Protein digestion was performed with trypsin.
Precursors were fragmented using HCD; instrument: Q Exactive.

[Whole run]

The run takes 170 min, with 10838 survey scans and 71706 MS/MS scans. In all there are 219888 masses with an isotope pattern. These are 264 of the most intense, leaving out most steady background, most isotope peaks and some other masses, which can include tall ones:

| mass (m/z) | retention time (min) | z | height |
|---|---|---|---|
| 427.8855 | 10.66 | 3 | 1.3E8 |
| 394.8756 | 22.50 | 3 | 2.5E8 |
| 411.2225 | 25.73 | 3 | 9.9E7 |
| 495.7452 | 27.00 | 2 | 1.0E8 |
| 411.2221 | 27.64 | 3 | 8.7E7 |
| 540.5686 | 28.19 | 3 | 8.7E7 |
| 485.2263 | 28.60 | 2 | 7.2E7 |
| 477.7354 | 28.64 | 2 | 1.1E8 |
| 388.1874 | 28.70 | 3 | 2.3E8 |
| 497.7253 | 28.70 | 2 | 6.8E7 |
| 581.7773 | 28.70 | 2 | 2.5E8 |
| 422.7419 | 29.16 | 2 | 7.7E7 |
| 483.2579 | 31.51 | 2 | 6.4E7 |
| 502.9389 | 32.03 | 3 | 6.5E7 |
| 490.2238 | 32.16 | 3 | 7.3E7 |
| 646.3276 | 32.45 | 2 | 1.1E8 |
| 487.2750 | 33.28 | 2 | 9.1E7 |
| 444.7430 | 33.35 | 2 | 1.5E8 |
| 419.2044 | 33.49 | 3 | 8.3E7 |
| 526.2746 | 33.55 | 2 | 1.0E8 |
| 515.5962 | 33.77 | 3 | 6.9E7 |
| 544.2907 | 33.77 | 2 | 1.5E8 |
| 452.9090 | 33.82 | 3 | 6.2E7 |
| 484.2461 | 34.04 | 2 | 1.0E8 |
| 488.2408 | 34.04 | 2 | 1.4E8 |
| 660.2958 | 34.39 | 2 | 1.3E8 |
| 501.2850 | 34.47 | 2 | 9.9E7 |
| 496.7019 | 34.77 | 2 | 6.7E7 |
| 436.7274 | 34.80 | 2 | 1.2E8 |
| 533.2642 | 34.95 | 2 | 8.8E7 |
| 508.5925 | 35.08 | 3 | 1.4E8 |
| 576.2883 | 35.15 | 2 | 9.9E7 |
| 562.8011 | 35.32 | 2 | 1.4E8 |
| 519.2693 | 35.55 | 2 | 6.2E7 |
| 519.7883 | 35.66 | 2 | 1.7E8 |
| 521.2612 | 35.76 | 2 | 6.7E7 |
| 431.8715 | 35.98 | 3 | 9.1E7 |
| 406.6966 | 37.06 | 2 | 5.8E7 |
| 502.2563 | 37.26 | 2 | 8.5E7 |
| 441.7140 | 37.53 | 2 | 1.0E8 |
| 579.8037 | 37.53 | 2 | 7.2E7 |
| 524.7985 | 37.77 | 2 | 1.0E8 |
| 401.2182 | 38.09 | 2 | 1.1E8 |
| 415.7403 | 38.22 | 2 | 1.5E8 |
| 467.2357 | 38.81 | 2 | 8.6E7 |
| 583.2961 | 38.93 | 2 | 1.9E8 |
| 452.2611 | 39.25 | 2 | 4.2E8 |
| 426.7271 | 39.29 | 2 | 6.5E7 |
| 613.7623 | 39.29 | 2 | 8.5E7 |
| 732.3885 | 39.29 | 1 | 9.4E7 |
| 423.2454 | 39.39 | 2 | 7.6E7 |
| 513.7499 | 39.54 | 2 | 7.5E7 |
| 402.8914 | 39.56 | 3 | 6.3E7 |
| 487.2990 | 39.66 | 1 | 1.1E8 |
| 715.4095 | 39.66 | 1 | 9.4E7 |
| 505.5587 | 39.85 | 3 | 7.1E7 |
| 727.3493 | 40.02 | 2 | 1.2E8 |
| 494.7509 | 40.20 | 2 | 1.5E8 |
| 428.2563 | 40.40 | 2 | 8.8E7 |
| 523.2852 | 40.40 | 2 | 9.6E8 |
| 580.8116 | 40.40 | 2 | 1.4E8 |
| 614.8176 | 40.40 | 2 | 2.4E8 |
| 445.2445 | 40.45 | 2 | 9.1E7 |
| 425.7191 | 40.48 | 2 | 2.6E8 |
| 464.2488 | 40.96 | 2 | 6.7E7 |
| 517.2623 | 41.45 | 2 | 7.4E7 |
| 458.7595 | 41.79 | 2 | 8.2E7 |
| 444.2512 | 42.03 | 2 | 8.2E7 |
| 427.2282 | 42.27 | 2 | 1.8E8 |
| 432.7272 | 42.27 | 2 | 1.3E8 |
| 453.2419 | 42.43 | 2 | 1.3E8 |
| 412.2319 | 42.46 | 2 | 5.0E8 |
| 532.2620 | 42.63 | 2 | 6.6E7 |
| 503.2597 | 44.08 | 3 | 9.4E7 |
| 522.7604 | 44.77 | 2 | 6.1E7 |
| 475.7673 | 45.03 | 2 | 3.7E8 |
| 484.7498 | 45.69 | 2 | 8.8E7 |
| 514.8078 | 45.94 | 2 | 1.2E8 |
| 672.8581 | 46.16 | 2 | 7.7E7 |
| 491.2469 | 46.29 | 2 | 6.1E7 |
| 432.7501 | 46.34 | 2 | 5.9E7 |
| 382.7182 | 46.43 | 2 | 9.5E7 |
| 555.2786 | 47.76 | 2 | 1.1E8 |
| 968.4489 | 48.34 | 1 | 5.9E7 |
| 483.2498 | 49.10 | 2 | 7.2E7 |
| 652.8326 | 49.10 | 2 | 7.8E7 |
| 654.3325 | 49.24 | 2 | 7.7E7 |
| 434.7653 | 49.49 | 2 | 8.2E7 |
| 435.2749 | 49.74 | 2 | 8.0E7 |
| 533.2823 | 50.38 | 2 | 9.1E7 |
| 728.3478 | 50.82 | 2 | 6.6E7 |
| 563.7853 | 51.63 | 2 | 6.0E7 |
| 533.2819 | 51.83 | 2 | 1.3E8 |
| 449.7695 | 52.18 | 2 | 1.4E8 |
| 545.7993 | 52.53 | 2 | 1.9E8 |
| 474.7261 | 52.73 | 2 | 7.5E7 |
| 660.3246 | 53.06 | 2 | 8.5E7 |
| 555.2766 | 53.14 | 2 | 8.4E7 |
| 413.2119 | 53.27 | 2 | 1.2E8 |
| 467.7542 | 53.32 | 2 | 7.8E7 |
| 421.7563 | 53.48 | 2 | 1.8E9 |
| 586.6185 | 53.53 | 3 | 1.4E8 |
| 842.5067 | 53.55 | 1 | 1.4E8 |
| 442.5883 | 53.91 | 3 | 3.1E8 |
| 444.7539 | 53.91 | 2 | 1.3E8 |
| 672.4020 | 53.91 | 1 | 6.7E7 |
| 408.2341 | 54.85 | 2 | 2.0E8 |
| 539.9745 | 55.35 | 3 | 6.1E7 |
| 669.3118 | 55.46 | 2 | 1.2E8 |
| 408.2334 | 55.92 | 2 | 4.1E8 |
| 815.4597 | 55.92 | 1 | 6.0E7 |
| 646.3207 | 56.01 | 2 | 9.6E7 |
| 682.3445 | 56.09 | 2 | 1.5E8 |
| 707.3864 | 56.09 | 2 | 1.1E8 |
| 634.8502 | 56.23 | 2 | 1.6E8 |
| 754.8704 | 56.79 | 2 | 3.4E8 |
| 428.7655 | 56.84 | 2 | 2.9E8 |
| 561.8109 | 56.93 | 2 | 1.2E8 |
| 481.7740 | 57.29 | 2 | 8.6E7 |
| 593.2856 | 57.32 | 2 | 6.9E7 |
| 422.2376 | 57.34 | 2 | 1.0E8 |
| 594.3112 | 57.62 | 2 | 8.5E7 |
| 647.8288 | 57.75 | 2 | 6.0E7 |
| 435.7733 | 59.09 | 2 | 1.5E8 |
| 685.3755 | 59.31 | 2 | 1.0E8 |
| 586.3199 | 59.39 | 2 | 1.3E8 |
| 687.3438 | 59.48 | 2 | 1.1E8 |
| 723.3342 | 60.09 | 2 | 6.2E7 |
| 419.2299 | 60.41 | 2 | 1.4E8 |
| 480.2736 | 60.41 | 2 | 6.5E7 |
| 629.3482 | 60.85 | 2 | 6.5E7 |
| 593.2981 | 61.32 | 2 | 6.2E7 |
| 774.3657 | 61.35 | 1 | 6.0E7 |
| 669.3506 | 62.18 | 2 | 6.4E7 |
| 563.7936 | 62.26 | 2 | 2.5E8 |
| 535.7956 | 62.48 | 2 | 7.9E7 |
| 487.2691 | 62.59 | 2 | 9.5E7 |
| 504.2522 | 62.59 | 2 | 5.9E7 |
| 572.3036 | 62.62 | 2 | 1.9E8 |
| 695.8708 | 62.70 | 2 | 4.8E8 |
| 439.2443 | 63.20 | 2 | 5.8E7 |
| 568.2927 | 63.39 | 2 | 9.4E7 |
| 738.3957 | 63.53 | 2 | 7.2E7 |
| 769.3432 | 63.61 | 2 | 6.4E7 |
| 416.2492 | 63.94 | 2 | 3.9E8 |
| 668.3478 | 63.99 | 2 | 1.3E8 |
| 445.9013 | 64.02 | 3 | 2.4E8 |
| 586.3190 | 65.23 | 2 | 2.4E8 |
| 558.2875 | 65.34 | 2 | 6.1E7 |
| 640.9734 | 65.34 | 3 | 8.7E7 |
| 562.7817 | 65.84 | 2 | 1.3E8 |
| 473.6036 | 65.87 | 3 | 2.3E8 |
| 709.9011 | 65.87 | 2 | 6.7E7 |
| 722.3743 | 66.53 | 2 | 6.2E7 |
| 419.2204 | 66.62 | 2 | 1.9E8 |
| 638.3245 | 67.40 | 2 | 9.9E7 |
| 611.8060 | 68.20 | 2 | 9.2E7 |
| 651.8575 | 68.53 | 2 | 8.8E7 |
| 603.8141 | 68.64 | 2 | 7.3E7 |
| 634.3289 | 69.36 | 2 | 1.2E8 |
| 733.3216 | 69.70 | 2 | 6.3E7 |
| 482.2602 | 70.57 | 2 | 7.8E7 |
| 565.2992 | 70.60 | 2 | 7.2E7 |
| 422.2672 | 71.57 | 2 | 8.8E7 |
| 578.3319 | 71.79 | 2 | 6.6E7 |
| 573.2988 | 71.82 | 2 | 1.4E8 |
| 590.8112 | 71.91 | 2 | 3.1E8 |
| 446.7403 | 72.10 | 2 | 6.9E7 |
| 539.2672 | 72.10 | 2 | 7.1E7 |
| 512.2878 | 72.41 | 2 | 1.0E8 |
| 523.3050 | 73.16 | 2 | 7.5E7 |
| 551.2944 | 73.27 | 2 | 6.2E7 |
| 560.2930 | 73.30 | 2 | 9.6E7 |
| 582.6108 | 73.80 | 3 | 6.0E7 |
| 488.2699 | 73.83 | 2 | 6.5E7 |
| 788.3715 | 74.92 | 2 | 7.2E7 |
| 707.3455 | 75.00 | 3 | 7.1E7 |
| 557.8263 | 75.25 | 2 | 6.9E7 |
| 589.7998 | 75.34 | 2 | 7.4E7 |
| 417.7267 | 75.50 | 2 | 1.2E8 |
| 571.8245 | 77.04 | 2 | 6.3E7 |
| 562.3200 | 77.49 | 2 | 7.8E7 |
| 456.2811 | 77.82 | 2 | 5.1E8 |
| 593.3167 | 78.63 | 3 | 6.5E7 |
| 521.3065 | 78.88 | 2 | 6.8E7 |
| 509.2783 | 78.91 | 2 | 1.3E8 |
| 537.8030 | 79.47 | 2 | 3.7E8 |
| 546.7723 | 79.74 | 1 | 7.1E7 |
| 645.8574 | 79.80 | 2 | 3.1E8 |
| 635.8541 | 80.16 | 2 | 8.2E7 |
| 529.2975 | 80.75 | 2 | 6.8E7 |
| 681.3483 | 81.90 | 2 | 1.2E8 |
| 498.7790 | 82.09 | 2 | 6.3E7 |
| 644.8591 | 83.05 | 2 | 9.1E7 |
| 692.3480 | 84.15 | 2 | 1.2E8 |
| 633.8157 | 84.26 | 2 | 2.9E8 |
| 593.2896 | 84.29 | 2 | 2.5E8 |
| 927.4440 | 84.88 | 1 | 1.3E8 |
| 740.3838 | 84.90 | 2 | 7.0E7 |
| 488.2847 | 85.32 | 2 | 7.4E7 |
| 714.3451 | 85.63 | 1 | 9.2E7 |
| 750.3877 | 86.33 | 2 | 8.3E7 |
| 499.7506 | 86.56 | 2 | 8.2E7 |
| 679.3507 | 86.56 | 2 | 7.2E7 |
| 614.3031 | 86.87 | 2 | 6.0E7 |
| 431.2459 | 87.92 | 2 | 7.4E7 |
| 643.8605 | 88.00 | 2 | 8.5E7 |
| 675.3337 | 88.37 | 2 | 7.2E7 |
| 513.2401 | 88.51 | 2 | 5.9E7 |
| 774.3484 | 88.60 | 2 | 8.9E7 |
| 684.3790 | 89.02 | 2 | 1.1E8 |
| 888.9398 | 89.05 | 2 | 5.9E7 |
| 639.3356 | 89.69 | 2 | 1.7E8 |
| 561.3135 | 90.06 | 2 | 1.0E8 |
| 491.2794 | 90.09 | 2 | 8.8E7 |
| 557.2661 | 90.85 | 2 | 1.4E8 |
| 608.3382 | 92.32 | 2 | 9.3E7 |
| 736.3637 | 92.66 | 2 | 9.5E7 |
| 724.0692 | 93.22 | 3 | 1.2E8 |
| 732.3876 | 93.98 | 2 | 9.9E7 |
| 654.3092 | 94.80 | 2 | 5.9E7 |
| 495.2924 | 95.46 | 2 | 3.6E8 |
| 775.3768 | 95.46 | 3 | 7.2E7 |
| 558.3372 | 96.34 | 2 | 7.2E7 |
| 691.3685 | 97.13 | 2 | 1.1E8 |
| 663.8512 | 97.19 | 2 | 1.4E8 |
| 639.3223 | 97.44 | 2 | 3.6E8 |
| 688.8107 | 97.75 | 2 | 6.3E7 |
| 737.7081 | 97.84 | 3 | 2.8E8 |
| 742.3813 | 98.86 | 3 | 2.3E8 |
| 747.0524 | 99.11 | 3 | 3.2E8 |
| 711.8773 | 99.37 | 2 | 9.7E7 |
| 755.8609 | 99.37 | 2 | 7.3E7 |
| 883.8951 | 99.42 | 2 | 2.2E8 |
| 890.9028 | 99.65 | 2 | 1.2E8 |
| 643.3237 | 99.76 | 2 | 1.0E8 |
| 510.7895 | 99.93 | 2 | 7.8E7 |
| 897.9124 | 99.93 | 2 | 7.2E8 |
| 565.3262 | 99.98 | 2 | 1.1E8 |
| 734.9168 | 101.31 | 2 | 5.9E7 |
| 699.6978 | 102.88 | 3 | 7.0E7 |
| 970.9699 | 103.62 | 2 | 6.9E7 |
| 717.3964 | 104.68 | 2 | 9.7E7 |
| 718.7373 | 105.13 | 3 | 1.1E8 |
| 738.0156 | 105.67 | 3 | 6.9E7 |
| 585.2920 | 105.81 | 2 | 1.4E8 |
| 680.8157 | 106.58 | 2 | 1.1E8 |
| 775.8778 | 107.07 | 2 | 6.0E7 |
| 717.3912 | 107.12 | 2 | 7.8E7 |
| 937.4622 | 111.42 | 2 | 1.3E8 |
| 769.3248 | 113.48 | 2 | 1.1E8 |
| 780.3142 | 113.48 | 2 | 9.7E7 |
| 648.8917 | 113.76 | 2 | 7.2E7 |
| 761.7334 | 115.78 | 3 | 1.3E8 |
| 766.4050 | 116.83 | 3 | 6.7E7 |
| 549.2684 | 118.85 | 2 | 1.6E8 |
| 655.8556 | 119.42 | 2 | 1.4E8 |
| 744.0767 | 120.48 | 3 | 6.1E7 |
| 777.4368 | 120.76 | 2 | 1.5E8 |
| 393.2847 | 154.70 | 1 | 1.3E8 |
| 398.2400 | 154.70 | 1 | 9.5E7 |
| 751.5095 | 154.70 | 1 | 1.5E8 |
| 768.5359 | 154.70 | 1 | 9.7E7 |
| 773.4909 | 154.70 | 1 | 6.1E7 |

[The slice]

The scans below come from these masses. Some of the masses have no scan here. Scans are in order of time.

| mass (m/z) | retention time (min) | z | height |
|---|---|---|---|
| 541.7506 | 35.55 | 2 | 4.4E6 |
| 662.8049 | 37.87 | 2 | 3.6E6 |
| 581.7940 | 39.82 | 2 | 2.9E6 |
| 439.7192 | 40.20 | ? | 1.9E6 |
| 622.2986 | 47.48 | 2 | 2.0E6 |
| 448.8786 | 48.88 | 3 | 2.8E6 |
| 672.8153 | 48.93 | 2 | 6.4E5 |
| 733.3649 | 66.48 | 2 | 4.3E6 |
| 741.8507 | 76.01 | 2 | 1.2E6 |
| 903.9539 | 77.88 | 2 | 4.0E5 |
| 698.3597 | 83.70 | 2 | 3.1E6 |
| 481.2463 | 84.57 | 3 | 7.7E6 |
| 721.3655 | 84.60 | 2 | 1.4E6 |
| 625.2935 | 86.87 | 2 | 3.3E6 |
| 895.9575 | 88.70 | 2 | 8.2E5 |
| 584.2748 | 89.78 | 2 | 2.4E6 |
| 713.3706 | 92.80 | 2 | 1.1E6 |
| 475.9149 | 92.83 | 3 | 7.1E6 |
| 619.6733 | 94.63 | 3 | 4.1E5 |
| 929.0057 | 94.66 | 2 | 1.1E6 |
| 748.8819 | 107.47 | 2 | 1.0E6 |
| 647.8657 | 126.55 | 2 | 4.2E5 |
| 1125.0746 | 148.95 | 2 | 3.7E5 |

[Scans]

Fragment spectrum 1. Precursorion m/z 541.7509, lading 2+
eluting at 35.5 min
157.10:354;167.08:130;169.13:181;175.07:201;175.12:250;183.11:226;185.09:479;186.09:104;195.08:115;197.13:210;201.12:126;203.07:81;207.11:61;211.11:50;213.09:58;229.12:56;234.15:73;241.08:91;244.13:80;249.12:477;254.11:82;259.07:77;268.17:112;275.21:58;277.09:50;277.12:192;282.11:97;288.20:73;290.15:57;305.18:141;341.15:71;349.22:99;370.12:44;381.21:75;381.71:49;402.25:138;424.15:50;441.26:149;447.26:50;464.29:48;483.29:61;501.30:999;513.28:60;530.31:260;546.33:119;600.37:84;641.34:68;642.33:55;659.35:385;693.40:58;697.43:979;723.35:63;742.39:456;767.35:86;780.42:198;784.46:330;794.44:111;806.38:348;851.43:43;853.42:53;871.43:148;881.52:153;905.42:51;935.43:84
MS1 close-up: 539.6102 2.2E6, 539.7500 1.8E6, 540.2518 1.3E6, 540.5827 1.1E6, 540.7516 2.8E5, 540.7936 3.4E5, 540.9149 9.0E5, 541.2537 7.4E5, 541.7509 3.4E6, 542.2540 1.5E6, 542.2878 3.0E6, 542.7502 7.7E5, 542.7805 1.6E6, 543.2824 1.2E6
Assigned peaks: y1 (175.12); y2 (288.20); y3 (402.25); y4 (530.31); y5 (659.35); y6 (806.38); y7 (935.43); b2 (277.12); b3 (424.15); y4-NH3 (513.28); y5-H2O (641.34); y5-NH3 (642.33); y6-CH4SO (742.39); y7-CH4SO (871.43); a2 (249.12)
Interpretation: FEM[Oxidation]EQNLR (prob. 99%)

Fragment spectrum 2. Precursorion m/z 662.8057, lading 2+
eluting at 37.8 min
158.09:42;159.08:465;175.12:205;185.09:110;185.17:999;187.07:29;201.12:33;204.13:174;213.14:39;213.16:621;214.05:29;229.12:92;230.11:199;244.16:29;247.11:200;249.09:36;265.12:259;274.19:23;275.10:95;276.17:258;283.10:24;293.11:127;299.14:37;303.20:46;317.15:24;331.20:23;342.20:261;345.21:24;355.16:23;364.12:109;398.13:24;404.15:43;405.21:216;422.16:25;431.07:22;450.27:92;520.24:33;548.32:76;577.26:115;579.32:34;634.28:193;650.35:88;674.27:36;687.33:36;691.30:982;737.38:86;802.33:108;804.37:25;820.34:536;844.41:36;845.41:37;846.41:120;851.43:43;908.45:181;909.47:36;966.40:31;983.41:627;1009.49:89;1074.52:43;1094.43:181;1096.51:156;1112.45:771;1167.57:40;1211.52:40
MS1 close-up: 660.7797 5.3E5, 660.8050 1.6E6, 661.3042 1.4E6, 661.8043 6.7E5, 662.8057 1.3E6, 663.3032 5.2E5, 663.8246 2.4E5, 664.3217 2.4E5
Assigned peaks: y1 (175.12); y2 (276.17); y3 (405.21); y4 (520.24); y5 (577.26); y6 (634.28); y7 (691.30); y8 (820.34); y9 (983.41); y10 (1112.45); y11 (1211.52); b2 (213.16); b3 (342.20); y1-NH3 (158.09); y8-H2O (802.33); y10-H2O (1094.43); a2 (185.17); int(EG-CO) (159.08); int(EG) (187.07); int(VE-CO) (201.12); int(VE) (229.12); int(EY-CO) (265.12); int(EY-H2O) (275.10); int(EY) (293.11); int(EYE-H2O) (404.15); int(EYE) (422.16)
Interpretation: LVEYEGGGDETR (prob. 99%)

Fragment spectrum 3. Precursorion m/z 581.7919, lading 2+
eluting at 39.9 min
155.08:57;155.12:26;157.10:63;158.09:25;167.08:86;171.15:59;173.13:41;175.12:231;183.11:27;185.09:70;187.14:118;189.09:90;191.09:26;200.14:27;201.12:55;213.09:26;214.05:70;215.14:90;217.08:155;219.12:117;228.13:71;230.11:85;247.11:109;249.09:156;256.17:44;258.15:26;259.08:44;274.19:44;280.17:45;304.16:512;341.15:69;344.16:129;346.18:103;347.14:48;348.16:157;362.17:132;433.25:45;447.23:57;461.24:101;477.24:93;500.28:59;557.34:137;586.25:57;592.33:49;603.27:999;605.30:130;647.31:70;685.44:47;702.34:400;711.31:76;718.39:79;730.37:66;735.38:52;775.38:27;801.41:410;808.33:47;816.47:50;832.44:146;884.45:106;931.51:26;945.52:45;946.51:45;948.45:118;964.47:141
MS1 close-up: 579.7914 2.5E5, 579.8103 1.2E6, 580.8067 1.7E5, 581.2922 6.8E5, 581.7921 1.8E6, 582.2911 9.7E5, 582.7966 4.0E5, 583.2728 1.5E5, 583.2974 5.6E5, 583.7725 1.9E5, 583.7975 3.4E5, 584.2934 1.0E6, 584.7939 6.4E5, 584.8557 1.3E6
Assigned peaks: y1 (175.12); y2 (304.16); y5 (603.27); y6 (702.34); y7 (801.41); y8 (948.45); b2 (215.14); b3 (362.17); b4 (461.24); y1-NH3 (158.09); y5-NH3 (586.25); y8-CH4SO (884.45); b3-H2O (344.16); a2 (187.14); a4 (433.25); int(PS-CO) (157.10); int(PS-H2O) (167.08); int(PS) (185.09); int(M[Oxidation]V-CO) (219.12); int(M[Oxidation]V) (247.11); int(TM[Oxidation]) (249.09); int(M[Oxidation]VV) (346.18); int(TM[Oxidation]V) (348.16); int(TM[Oxidation]VV) (447.23)
Interpretation: ITM[Oxidation]VVPSDER (prob. 99%)

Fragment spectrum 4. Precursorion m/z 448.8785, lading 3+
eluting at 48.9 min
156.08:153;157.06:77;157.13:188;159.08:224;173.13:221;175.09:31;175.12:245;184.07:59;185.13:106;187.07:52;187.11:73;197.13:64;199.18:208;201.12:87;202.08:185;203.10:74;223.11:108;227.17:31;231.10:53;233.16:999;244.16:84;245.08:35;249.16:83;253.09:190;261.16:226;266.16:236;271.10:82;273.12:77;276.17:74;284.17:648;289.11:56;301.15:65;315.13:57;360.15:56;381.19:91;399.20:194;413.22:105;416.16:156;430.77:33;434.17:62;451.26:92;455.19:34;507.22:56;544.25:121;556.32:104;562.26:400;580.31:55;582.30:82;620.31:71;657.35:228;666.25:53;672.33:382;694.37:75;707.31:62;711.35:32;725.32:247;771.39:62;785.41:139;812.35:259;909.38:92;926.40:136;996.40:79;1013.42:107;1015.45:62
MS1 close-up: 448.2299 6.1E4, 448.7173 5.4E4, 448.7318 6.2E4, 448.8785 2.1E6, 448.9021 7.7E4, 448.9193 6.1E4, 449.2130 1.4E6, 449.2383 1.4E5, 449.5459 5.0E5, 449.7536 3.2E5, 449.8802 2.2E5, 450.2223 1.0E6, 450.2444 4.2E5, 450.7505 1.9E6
Assigned peaks: y2 (284.17); y3 (399.20); y4 (562.26); y5 (725.32); y6 (812.35); y7 (926.40); y8 (1013.42); y8 2+ (507.22); b2 (261.16); y2-H2O (266.16); y3-H2O (381.19); y4-H2O (544.25); y4-NH3 2+ (273.12); y5-H2O (707.31); y7-NH3 (909.38); y7-NH3 2+ (455.19); y8-NH3 (996.40); a2 (233.16); int(LA-CO) (157.13); int(AS) (159.08); int(SN-H2O) (184.07); int(LA) (185.13); int(SN) (202.08); int(DH) (253.09); int(SNS-H2O) (271.10); int(SNS) (289.11); int(ASNS) (360.15); int(YDH) (416.16)
Interpretation: FLASNSYYDHK (prob. 99%)

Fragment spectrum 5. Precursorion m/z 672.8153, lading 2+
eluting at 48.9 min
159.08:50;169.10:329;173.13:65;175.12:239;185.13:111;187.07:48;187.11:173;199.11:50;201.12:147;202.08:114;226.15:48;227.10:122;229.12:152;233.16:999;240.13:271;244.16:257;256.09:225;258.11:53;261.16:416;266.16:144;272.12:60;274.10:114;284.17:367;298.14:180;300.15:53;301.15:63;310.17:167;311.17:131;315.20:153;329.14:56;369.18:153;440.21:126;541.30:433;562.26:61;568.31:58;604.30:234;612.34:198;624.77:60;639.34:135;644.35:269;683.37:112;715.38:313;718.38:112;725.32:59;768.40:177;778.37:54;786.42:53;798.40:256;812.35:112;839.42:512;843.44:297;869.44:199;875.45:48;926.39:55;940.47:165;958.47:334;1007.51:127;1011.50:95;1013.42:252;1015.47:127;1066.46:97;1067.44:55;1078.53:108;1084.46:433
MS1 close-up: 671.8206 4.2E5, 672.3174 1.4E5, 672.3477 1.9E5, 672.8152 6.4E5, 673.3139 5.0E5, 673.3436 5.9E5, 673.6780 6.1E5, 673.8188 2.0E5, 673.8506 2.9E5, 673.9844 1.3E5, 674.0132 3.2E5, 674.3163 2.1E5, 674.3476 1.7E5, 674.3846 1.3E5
Same neutral mass as scan 4, at another charge and at about the same time. Recurring here: that scan's b2, y2, y4, y5, y6, y7 and y8.
Assigned peaks: y2 (284.17); y4 (562.26); y5 (725.32); y6 (812.35); y7 (926.39); y8 (1013.42); y9 (1084.46); b2 (261.16); y2-H2O (266.16); y9-H2O (1066.46); y9-NH3 (1067.44); a2 (233.16)
Interpretation: FLASNSYYDHK (prob. 99%)

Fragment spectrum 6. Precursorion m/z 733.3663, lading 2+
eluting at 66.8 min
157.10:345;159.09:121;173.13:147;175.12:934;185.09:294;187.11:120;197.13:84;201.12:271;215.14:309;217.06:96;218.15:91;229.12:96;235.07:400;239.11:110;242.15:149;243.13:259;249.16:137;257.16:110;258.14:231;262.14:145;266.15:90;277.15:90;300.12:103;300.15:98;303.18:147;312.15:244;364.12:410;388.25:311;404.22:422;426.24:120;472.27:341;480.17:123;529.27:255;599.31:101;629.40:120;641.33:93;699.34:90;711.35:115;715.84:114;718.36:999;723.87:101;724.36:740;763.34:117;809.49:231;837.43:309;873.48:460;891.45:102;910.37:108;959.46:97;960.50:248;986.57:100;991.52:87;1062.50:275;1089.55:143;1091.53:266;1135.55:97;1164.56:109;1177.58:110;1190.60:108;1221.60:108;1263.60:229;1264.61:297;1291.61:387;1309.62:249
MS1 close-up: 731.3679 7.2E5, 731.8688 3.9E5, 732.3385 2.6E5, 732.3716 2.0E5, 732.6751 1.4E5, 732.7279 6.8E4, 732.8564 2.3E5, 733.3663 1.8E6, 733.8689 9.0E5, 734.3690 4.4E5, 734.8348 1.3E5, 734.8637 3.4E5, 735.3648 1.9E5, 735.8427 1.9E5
Assigned peaks: y1 (175.12); y2 (303.18); y3 (404.22); y8 (873.48); y9 (986.57); b2 (185.09); b5 (480.17); b11 (1062.50); b13 (1291.61); y11-NH3 (1177.58); y12-NH3 (1264.61); a2 (157.10); parent-H2O 2+ (724.36)
Interpretation: SPSGEIILGGETQR with a sodium ion in place of a proton (+21.982 Da); the site is not settled (prob. 40%); else anything else (prob. 60%)

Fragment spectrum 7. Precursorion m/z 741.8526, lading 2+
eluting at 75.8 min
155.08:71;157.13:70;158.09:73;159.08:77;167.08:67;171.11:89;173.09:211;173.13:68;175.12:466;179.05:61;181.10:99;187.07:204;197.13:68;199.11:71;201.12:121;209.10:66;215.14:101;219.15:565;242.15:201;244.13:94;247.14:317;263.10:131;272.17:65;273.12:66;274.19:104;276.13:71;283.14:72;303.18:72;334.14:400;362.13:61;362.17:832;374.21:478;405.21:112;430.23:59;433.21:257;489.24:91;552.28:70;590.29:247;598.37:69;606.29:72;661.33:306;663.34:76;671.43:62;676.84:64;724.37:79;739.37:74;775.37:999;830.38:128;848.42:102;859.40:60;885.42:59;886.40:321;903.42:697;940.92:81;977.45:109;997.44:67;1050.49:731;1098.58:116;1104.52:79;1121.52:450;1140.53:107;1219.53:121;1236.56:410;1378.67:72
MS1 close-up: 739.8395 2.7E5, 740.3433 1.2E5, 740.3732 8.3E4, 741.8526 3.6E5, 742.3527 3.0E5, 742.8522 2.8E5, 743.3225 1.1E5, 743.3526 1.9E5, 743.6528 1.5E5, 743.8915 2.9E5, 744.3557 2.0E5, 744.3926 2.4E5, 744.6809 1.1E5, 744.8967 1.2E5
Assigned peaks: y1 (175.12); y2 (303.18); y3 (374.21); y4 (489.24); y5 (590.29); y6 (661.33); y7 (775.37); y8 (903.42); y9 (1050.49); y10 (1121.52); y11 (1236.56); b2 (247.14); b3 (362.17); b4 (433.21); y1-NH3 (158.09); y8-H2O (885.42); y8-NH3 (886.40); y11-NH3 (1219.53); a2 (219.15); a4 (405.21); int(AT-H2O) (155.08); int(DA-CO) (159.08); int(AT) (173.09); int(DA) (187.07); int(FD) (263.10); int(FQ) (276.13); int(FDA) (334.14)
Interpretation: VFDAFQNATDAQR (prob. 99%)

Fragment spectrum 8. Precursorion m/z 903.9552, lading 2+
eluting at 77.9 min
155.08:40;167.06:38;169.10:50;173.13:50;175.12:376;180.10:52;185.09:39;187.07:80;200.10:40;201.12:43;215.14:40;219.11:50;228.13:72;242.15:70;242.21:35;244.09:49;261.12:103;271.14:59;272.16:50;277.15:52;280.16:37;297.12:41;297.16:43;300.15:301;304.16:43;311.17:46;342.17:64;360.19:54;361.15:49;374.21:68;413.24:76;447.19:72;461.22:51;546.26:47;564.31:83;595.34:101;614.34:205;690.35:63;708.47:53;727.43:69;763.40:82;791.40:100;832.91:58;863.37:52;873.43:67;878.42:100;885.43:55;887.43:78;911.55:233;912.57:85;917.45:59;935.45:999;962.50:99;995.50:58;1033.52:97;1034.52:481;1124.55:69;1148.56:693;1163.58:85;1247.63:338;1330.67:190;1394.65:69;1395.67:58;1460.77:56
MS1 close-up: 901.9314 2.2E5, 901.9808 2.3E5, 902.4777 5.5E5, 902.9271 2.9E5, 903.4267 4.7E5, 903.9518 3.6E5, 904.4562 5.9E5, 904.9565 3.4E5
Assigned peaks: y1 (175.12); y7 (690.35); y8 (791.40); y9 (878.42); y10 (935.45); y11 (1034.52); y12 (1148.56); y13 (1247.63); y14 (1394.65); b2 (187.07); b3 (300.15); b4 (413.24); y10-H2O (917.45); y14-CH4SO (1330.67); b6-CH4SO (595.34); a3 (272.16); int(LM[Oxidation]) (261.12); int(NVG) (271.14); int(LM[Oxidation]V) (360.19); int(M[Oxidation]VN) (361.15); int(ILM[Oxidation]) (374.21)
Interpretation: GEILM[Oxidation]VNVGSTSTGGNVR (prob. 99%)

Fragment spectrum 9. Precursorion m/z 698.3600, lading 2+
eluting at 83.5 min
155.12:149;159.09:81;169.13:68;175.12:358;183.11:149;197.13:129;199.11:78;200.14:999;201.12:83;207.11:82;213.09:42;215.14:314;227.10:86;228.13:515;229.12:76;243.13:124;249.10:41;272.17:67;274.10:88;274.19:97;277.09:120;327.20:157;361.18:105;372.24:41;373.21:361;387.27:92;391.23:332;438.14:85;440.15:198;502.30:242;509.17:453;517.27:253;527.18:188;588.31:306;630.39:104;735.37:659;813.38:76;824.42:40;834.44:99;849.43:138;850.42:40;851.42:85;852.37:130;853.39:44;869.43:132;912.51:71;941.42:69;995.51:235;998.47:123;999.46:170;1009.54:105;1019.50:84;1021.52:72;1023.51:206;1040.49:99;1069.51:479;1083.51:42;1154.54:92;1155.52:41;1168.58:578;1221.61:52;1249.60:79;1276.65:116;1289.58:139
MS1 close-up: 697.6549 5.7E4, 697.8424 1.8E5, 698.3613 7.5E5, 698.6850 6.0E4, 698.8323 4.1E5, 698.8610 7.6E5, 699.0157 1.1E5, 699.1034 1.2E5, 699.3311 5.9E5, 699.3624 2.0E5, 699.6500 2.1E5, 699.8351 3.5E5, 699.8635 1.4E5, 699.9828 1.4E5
Assigned peaks: nothing assigned
Interpretation: unidentified

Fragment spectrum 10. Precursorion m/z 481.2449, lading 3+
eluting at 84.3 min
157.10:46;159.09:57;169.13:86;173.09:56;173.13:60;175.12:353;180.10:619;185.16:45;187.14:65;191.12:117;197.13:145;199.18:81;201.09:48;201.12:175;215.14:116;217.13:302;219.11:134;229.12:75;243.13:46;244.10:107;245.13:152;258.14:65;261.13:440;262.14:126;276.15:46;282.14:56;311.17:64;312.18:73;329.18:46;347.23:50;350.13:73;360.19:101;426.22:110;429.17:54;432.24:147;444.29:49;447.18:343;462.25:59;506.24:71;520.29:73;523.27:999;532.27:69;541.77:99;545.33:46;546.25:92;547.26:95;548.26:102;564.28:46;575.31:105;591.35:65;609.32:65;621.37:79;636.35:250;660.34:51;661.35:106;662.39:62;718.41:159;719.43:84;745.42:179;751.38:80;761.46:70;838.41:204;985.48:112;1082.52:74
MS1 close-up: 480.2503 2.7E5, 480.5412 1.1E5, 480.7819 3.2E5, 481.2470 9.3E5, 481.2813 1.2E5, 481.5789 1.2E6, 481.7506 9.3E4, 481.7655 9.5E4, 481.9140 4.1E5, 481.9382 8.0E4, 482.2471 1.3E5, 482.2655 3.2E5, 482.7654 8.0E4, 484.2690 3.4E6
Assigned peaks: y1 (175.12); y2 (312.18); y3 (426.22); y4 (523.27); y4 2+ (262.14); y5 (636.35); y6 (751.38); y7 (838.41); y8 (985.48); y9 (1082.52); y9 2+ (541.77); b2 (261.13); b3 (360.19); y4-NH3 (506.24); b2-CH4SO (197.13); int(FSD) (350.13); int(PFSD) (447.18)
Interpretation: LM[Oxidation]VPFSDIPNHR (prob. 99%)

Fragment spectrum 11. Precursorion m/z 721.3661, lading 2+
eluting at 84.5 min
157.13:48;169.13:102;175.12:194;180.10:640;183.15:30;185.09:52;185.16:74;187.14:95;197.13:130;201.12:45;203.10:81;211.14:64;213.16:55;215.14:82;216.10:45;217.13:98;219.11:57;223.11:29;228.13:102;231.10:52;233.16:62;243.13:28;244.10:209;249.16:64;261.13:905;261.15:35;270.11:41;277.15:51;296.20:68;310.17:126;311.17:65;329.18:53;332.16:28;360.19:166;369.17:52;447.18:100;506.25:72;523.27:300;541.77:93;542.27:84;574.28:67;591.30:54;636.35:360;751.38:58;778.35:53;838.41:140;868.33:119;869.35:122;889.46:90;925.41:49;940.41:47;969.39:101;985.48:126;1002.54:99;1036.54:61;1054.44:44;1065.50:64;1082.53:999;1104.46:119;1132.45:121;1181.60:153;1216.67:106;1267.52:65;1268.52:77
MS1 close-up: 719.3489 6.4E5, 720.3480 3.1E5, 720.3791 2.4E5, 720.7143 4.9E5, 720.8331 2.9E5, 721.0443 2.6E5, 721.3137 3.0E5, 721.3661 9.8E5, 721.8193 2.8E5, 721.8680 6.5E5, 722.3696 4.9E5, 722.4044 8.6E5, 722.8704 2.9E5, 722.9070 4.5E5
The same neutral mass as scan 10, in a different charge state and at about the same time. Recurring here: that scan's y1, y4, y5, y6, y7, y8, y9 and y9 2+.
Assigned peaks: y1 (175.12); y4 (523.27); y5 (636.35); y6 (751.38); y7 (838.41); y8 (985.48); y9 (1082.53); y9 2+ (541.77); y10 (1181.60); y10 2+ (591.30); b2 (261.13); b3 (360.19); y4-NH3 (506.25); y9-NH3 (1065.50); b2-CH4SO (197.13); b3-CH4SO (296.20); int(IP-CO) (183.15); int(IP) (211.14); int(PFS) (332.16); int(PFSD) (447.18)
Interpretation: LM[Oxidation]VPFSDIPNHR (prob. 99%)

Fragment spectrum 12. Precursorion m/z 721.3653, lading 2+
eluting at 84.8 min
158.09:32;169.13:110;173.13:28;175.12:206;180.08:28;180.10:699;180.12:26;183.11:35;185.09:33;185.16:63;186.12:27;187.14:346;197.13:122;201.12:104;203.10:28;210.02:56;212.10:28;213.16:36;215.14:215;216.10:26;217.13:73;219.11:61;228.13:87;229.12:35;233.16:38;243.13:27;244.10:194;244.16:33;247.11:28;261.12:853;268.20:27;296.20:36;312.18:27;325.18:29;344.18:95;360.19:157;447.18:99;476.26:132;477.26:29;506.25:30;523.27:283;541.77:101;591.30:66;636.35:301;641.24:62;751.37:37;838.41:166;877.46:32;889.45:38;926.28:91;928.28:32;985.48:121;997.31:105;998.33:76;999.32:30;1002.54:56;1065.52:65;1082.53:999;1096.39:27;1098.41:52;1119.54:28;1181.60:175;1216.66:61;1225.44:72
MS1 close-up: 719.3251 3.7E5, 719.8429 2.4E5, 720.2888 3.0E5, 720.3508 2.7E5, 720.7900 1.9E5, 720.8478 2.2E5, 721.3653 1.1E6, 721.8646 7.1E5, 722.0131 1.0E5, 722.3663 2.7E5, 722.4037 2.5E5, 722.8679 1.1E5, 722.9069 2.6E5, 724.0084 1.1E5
Same precursor as scan 11 and at about the same time. Recurring here: that scan's y5, y6, y7, y8, y9, y9 2+, y10 and y10 2+.
Assigned peaks: y1 (175.12); y2 (312.18); y4 (523.27); y5 (636.35); y6 (751.37); y7 (838.41); y8 (985.48); y9 (1082.53); y9 2+ (541.77); y10 (1181.60); y10 2+ (591.30); b2 (261.12); b3 (360.19); y1-NH3 (158.09); y4-NH3 (506.25); b2-CH4SO (197.13); b3-CH4SO (296.20); int(DI-CO) (201.12); int(PN) (212.10); int(M[Oxidation]V-CO) (219.11); int(DI) (229.12); int(M[Oxidation]V) (247.11); int(IPN) (325.18); int(PFSD) (447.18)
Interpretation: LM[Oxidation]VPFSDIPNHR (prob. 99%)

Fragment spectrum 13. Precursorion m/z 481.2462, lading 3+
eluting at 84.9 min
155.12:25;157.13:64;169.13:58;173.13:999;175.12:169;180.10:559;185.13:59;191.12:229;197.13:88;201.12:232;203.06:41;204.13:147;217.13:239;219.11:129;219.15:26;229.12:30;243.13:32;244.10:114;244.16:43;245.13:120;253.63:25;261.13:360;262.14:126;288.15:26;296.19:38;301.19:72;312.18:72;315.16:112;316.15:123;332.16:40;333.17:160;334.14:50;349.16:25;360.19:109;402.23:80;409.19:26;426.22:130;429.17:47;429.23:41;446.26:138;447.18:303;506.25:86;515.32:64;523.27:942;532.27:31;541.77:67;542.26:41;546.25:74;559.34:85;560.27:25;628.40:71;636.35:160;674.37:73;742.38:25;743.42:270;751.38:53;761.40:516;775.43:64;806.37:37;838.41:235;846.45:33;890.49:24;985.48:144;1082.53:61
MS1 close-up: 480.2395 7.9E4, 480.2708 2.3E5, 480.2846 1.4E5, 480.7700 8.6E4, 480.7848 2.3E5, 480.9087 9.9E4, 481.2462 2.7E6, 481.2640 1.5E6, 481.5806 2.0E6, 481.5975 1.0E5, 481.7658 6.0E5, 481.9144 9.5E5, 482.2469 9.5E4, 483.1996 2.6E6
Same neutral mass as scan 12, at another charge and at about the same time. The peaks in common include that scan's y2, y4, y5, y6, y7, y8, y9 and y9 2+.
Assigned peaks: y1 (175.12); y2 (312.18); y3 (426.22); y4 (523.27); y4 2+ (262.14); y5 (636.35); y6 (751.38); y7 (838.41); y8 (985.48); y9 (1082.53); y9 2+ (541.77); b2 (261.13); b3 (360.19); b7 (806.37); y3-NH3 (409.19); y4-NH3 (506.25); y4-NH3 2+ (253.63); b2-CH4SO (197.13); b3-CH4SO (296.19); b7-CH4SO (742.38); int(SDI) (316.15); int(PFS) (332.16); int(PNH) (349.16); int(PFSD) (447.18); int(PFSDI) (560.27)
Interpretation: LM[Oxidation]VPFSDIPNHR (prob. 99%)

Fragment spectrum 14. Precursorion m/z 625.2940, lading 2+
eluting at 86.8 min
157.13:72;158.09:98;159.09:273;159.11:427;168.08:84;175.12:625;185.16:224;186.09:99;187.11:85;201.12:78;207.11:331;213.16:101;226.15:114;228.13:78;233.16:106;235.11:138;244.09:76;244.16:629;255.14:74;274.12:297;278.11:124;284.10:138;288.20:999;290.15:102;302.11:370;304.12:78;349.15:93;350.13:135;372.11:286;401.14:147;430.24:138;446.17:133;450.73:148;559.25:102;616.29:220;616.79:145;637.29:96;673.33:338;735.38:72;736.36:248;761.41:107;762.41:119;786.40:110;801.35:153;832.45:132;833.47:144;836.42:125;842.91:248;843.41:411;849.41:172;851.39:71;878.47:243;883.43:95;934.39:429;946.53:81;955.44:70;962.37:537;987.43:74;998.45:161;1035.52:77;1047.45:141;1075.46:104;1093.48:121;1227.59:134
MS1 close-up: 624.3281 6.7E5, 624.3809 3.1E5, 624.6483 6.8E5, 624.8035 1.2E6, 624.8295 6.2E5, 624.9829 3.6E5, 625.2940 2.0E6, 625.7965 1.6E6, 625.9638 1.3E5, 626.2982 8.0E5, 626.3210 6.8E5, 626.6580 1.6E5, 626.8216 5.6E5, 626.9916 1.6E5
Assigned peaks: y1 (175.12); y2 (288.20); y7 (878.47); b2 (235.11); b3 (372.11); b8 (962.37); b9 (1075.46); y1-NH3 (158.09); y8-NH3 (998.45); a2 (207.11); a8 (934.39)
Interpretation: AYDFVSQELR with a sodium ion in place of a proton (+21.982 Da); the site is not settled (prob. 15%); else AYDFVSQEIR with a sodium ion in place of a proton (+21.982 Da) (unlocalised) (prob. 10%); else anything else (prob. 75%)
These differ only by I and L, which have the same mass.

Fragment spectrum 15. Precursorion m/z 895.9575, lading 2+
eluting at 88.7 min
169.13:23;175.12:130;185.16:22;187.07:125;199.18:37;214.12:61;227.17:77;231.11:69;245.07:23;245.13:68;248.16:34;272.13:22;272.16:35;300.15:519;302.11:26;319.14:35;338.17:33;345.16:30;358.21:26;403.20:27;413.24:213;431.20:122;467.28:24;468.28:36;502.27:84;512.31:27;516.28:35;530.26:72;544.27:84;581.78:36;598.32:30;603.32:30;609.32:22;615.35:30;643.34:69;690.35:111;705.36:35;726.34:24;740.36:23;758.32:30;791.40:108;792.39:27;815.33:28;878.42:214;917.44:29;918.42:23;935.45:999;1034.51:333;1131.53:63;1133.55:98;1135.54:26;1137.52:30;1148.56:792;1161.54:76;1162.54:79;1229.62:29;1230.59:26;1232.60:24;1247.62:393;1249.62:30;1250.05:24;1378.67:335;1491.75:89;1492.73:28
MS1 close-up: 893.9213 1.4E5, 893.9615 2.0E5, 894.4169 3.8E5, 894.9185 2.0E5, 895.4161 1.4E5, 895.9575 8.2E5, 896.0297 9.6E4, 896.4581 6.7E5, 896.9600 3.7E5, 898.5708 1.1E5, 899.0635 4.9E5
Relative to scan 8, this peptide measures about 16.00 Da lighter. The peaks in common include scan 8's y1, y7, y8, y9, y10, y11, y12 and y13. Shifted by that mass: that scan's y14 to 1378.67.
Assigned peaks: y1 (175.12); y5 (502.27); y6 (603.32); y7 (690.35); y8 (791.40); y9 (878.42); y10 (935.45); y11 (1034.51); y12 (1148.56); y13 (1247.62); y14 (1378.67); y15 (1491.75); b2 (187.07); b3 (300.15); b4 (413.24); b5 (544.27); b6 (643.34); y10-H2O (917.44); y10-NH3 (918.42); y12-NH3 (1131.53); y13-H2O (1229.62); y13-NH3 (1230.59); b7-NH3 (740.36); a3 (272.16); a5 (516.28); a6 (615.35); int(IL-CO) (199.18); int(VN) (214.12); int(IL) (227.17); int(MV) (231.11); int(LM) (245.13); int(MVN) (345.16); int(ILM) (358.21)
Interpretation: GEILMVNVGSTSTGGNVR (prob. 99%)

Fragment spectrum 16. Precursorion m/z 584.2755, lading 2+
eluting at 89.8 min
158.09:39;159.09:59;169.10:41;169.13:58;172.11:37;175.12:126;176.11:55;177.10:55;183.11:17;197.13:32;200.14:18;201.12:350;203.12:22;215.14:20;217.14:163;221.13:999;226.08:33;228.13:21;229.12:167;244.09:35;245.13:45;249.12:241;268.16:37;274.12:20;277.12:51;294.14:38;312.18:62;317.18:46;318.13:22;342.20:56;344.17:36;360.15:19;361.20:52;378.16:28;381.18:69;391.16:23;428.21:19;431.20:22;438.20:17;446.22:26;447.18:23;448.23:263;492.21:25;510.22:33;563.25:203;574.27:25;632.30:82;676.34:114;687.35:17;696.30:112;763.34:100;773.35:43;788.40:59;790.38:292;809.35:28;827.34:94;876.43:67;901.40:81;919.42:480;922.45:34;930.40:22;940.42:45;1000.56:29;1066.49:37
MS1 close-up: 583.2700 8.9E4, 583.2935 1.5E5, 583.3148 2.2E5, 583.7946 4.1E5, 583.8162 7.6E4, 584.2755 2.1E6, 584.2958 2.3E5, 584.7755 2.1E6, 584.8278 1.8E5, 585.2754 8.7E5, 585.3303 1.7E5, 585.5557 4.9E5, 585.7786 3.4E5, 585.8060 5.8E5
Assigned peaks: y1 (175.12); y2 (361.20); y3 (448.23); y4 (563.25); y5 (676.34); y6 (790.38); y7 (919.42); y8 (1066.49); b2 (249.12); b3 (378.16); b4 (492.21); y2-NH3 (344.17); y3-NH3 (431.20); y6-NH3 (773.35); y7-H2O (901.40); b3-H2O (360.15); a2 (221.13); int(NL-CO) (200.14); int(LD-CO) (201.12); int(EN-H2O) (226.08); int(NL) (228.13); int(LD) (229.12); int(EN) (244.09); int(SW) (274.12); int(FE) (277.12); int(FEN) (391.16); imm. W (159.09)
Interpretation: TFENLDSWR (prob. 99%)

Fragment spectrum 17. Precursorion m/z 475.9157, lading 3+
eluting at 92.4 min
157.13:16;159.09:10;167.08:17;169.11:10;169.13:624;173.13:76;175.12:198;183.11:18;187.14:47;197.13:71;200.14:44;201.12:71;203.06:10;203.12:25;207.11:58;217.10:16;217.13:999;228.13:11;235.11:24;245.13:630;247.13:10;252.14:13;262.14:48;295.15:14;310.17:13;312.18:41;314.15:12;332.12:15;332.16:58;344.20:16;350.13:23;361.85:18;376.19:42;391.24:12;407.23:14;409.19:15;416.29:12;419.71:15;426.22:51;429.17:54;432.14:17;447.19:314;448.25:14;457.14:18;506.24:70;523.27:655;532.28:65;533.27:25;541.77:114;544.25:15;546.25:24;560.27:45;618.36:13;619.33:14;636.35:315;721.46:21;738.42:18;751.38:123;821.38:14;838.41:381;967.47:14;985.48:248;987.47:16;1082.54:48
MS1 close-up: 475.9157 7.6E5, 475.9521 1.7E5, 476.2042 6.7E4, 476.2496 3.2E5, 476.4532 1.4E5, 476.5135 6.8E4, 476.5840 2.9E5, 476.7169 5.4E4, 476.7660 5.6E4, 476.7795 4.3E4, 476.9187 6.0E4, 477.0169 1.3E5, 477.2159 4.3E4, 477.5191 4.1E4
Against scan 10, the neutral mass is about 15.99 Da lighter. Recurring here: that scan's y4, y4 2+, y5, y6, y7, y8, y9 and y9 2+. Shifted by that mass: that scan's b3 to 344.20.
Assigned peaks: y1 (175.12); y2 (312.18); y3 (426.22); y4 (523.27); y4 2+ (262.14); y5 (636.35); y6 (751.38); y6 2+ (376.19); y7 (838.41); y7 2+ (419.71); y8 (985.48); y9 (1082.54); y9 2+ (541.77); b2 (245.13); b3 (344.20); y2-NH3 (295.15); y3-NH3 (409.19); y4-NH3 (506.24); y5-NH3 (619.33); y7-NH3 (821.38); y8-H2O (967.47); a2 (217.13); int(VP-CO) (169.13); int(VP) (197.13); int(SD) (203.06); int(FS-CO) (207.11); int(FS) (235.11); int(PFS-H2O) (314.15); int(FSD-H2O) (332.12); int(PFS) (332.16); int(FSD) (350.13); int(PFSD) (447.19); int(PFSDI) (560.27)
Interpretation: LMVPFSDIPNHR (prob. 99%)

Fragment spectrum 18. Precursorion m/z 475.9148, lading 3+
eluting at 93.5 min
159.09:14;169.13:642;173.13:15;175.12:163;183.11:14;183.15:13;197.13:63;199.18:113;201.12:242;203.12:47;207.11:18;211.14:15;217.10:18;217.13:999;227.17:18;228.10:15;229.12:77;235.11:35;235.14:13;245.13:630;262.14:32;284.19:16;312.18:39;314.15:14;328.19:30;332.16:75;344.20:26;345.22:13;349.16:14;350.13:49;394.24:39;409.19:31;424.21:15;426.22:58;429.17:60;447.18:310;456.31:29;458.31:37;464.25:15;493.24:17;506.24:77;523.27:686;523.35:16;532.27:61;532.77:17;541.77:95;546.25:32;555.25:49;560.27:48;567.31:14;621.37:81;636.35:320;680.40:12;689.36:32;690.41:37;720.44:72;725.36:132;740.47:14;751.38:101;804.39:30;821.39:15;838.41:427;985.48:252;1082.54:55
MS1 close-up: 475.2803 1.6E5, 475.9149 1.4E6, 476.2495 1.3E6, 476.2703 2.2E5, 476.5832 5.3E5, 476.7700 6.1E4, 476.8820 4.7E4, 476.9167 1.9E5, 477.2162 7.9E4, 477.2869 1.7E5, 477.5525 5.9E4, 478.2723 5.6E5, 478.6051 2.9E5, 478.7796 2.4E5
The same precursor as scan 17. Shared peaks include scan 17's y4, y4 2+, y5, y6, y7, y8, y9 and y9 2+.
Assigned peaks: y1 (175.12); y2 (312.18); y3 (426.22); y4 (523.27); y4 2+ (262.14); y5 (636.35); y6 (751.38); y7 (838.41); y8 (985.48); y8 2+ (493.24); y9 (1082.54); y9 2+ (541.77); b2 (245.13); b3 (344.20); y3-NH3 (409.19); y4-NH3 (506.24); y7-NH3 (821.39); y9-H2O 2+ (532.77); a2 (217.13); int(VP-CO) (169.13); int(IP-CO) (183.15); int(VP) (197.13); int(DI-CO) (201.12); int(FS-CO) (207.11); int(IP) (211.14); int(DI) (229.12); int(FS) (235.11); int(PFS-H2O) (314.15); int(PFS) (332.16); int(PNH) (349.16); int(FSD) (350.13); int(PFSD) (447.18); int(PFSDI) (560.27)
Interpretation: LMVPFSDIPNHR (prob. 99%)

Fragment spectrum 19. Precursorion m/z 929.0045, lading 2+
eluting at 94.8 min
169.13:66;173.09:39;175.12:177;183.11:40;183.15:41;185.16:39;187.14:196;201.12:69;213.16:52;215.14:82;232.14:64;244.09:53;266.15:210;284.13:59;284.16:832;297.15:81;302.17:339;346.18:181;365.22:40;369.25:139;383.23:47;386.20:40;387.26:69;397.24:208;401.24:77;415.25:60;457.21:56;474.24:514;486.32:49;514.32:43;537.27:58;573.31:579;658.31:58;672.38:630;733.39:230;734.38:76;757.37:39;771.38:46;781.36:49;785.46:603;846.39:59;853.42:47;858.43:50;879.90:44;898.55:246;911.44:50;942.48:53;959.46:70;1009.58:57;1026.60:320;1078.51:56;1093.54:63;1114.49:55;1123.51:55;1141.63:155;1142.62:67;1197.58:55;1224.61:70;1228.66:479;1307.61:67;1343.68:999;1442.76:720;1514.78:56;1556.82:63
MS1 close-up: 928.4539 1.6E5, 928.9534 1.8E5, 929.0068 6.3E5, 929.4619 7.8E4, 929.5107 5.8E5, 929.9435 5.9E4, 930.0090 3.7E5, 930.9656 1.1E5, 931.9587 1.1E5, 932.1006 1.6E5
Assigned peaks: y1 (175.12); y2 (232.14); y3 (346.18); y4 (474.24); y7 (785.46); y8 (898.55); y9 (1026.60); y10 (1141.63); y11 (1228.66); y12 (1343.68); y13 (1442.76); b2 (201.12); b3 (302.17); b4 (415.25); b5 (514.32); b9 (959.46); y4-NH3 (457.21); y9-NH3 (1009.58); b2-H2O (183.11); b3-H2O (284.16); b4-H2O (397.24); a4 (387.26); a5 (486.32); int(IV-CO) (185.16); int(TI-CO) (187.14); int(IV) (213.16); int(TI) (215.14); int(DQ) (244.09); int(STIV) (401.24)
Interpretation: LSTIVDSDQIVVLQNGR (prob. 95%)

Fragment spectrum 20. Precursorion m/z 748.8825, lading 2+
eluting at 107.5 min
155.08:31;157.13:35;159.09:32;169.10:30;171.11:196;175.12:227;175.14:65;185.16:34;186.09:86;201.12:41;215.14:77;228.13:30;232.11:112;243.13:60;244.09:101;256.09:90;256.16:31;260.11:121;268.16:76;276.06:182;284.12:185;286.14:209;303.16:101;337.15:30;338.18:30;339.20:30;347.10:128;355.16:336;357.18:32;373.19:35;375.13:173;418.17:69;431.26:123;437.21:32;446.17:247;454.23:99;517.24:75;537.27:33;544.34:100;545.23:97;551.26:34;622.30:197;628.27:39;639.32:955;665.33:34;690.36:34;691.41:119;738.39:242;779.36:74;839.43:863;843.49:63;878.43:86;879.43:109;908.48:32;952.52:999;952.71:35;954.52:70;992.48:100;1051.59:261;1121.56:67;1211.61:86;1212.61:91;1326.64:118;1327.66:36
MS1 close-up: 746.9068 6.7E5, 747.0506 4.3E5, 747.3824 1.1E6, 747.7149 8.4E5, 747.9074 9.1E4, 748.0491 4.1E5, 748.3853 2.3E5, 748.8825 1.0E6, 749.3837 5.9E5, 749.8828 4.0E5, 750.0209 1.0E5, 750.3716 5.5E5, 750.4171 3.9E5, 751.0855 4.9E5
Assigned peaks: y1 (175.12); y2 (338.18); y5 (639.32); y6 (738.39); y7 (839.43); y8 (952.52); y9 (1051.59); y10 (1211.61); y11 (1326.64); b2 (171.11); b3 (286.14); b4 (446.17); b5 (545.23); y5-NH3 (622.30); a4 (418.17); a5 (517.24); int(PG) (155.08); int(TV) (201.12); int(IT) (215.14); int(C[Carbamidomethyl]V-CO) (232.11); int(C[Carbamidomethyl]V) (260.11); int(DC[Carbamidomethyl]) (276.06); int(ADC[Carbamidomethyl]) (347.10); int(C[Carbamidomethyl]VI) (373.19); int(DC[Carbamidomethyl]V) (375.13); y10 isotope (1212.61)
Interpretation: VADC[Carbamidomethyl]VITVPGFYR (prob. 99%)

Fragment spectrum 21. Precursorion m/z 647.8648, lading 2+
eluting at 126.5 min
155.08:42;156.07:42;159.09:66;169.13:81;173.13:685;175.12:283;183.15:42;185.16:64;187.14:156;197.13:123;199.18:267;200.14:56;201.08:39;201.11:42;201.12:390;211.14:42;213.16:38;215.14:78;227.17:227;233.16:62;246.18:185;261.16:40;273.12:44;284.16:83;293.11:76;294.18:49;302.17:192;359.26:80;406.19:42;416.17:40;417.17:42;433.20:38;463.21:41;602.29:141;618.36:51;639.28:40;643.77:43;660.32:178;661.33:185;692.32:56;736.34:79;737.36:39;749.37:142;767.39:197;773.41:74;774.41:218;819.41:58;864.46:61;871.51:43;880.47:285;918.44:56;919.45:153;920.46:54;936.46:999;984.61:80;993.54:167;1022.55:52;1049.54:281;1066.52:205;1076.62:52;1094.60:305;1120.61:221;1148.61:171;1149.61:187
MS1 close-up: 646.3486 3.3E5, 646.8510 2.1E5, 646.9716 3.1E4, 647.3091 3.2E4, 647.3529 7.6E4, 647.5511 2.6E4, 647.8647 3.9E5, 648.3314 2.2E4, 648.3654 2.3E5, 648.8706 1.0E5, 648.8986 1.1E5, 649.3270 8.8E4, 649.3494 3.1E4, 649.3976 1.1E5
Assigned peaks: y2 (246.18); y3 (359.26); y7 (767.39); y8 (880.47); y10 (1094.60); b2 (201.12); b3 (302.17); b9 (936.46); b10 (1049.54); b11 (1148.61); y7-H2O (749.37); b3-H2O (284.16); b9-H2O (918.44); a2 (173.13); a11 (1120.61); int(LV-CO) (185.16); int(LT-CO) (187.14); int(LT-H2O) (197.13); int(LL-CO) (199.18); int(LV) (213.16); int(LT) (215.14); int(LL) (227.17); b11 isotope (1149.61)
Interpretation: SLTLLEAADLVK plus a sodium ion in place of a proton (+21.982 Da), site not determined (prob. 90%)

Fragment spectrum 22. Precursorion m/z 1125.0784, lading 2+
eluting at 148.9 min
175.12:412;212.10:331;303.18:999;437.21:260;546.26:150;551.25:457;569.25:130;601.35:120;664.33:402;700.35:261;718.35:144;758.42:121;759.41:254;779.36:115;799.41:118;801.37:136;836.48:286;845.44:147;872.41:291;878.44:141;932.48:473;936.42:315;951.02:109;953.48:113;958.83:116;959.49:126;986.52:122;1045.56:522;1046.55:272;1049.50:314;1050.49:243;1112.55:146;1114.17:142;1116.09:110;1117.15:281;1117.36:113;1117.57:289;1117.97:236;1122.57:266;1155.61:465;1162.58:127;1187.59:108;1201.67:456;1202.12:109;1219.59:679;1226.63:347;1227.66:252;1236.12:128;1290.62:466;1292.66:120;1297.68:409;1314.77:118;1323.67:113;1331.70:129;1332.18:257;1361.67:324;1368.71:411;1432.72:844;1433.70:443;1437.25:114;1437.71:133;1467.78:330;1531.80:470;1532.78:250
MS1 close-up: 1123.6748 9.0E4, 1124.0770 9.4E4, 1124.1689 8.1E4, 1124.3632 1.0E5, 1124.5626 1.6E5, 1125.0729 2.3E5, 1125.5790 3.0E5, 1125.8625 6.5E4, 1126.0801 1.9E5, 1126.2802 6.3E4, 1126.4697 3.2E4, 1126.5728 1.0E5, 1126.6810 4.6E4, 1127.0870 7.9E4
Assigned peaks: nothing assigned
Interpretation: no confident match

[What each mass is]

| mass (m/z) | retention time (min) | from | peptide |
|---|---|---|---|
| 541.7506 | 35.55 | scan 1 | FEM[Oxidation]EQNLR |
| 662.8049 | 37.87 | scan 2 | LVEYEGGGDETR |
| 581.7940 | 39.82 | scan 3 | ITM[Oxidation]VVPSDER |
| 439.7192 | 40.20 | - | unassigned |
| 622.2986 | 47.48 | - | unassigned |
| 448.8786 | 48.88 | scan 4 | FLASNSYYDHK |
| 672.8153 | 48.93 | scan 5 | FLASNSYYDHK |
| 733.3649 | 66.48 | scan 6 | SPSGEIILGGETQR plus a sodium ion in place of a proton (+21.982 Da), site not determined (only a guess) |
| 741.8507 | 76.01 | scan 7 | VFDAFQNATDAQR |
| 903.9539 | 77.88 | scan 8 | GEILM[Oxidation]VNVGSTSTGGNVR |
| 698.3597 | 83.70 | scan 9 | unassigned |
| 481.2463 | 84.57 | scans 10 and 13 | LM[Oxidation]VPFSDIPNHR |
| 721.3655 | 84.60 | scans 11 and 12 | LM[Oxidation]VPFSDIPNHR |
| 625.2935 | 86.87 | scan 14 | AYDFVSQELR and a sodium ion in place of a proton (+21.982 Da), position not fixed by the fragments (only a guess) |
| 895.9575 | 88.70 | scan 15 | GEILMVNVGSTSTGGNVR |
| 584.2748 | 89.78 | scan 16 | TFENLDSWR |
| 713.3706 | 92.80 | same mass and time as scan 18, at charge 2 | LMVPFSDIPNHR |
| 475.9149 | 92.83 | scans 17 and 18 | LMVPFSDIPNHR |
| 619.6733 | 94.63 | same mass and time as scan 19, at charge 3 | LSTIVDSDQIVVLQNGR |
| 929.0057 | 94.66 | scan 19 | LSTIVDSDQIVVLQNGR |
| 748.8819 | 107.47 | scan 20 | VADC[Carbamidomethyl]VITVPGFYR |
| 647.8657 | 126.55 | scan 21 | SLTLLEAADLVK and a sodium ion in place of a proton (+21.982 Da), position not fixed by the fragments |
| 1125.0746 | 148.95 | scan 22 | unassigned |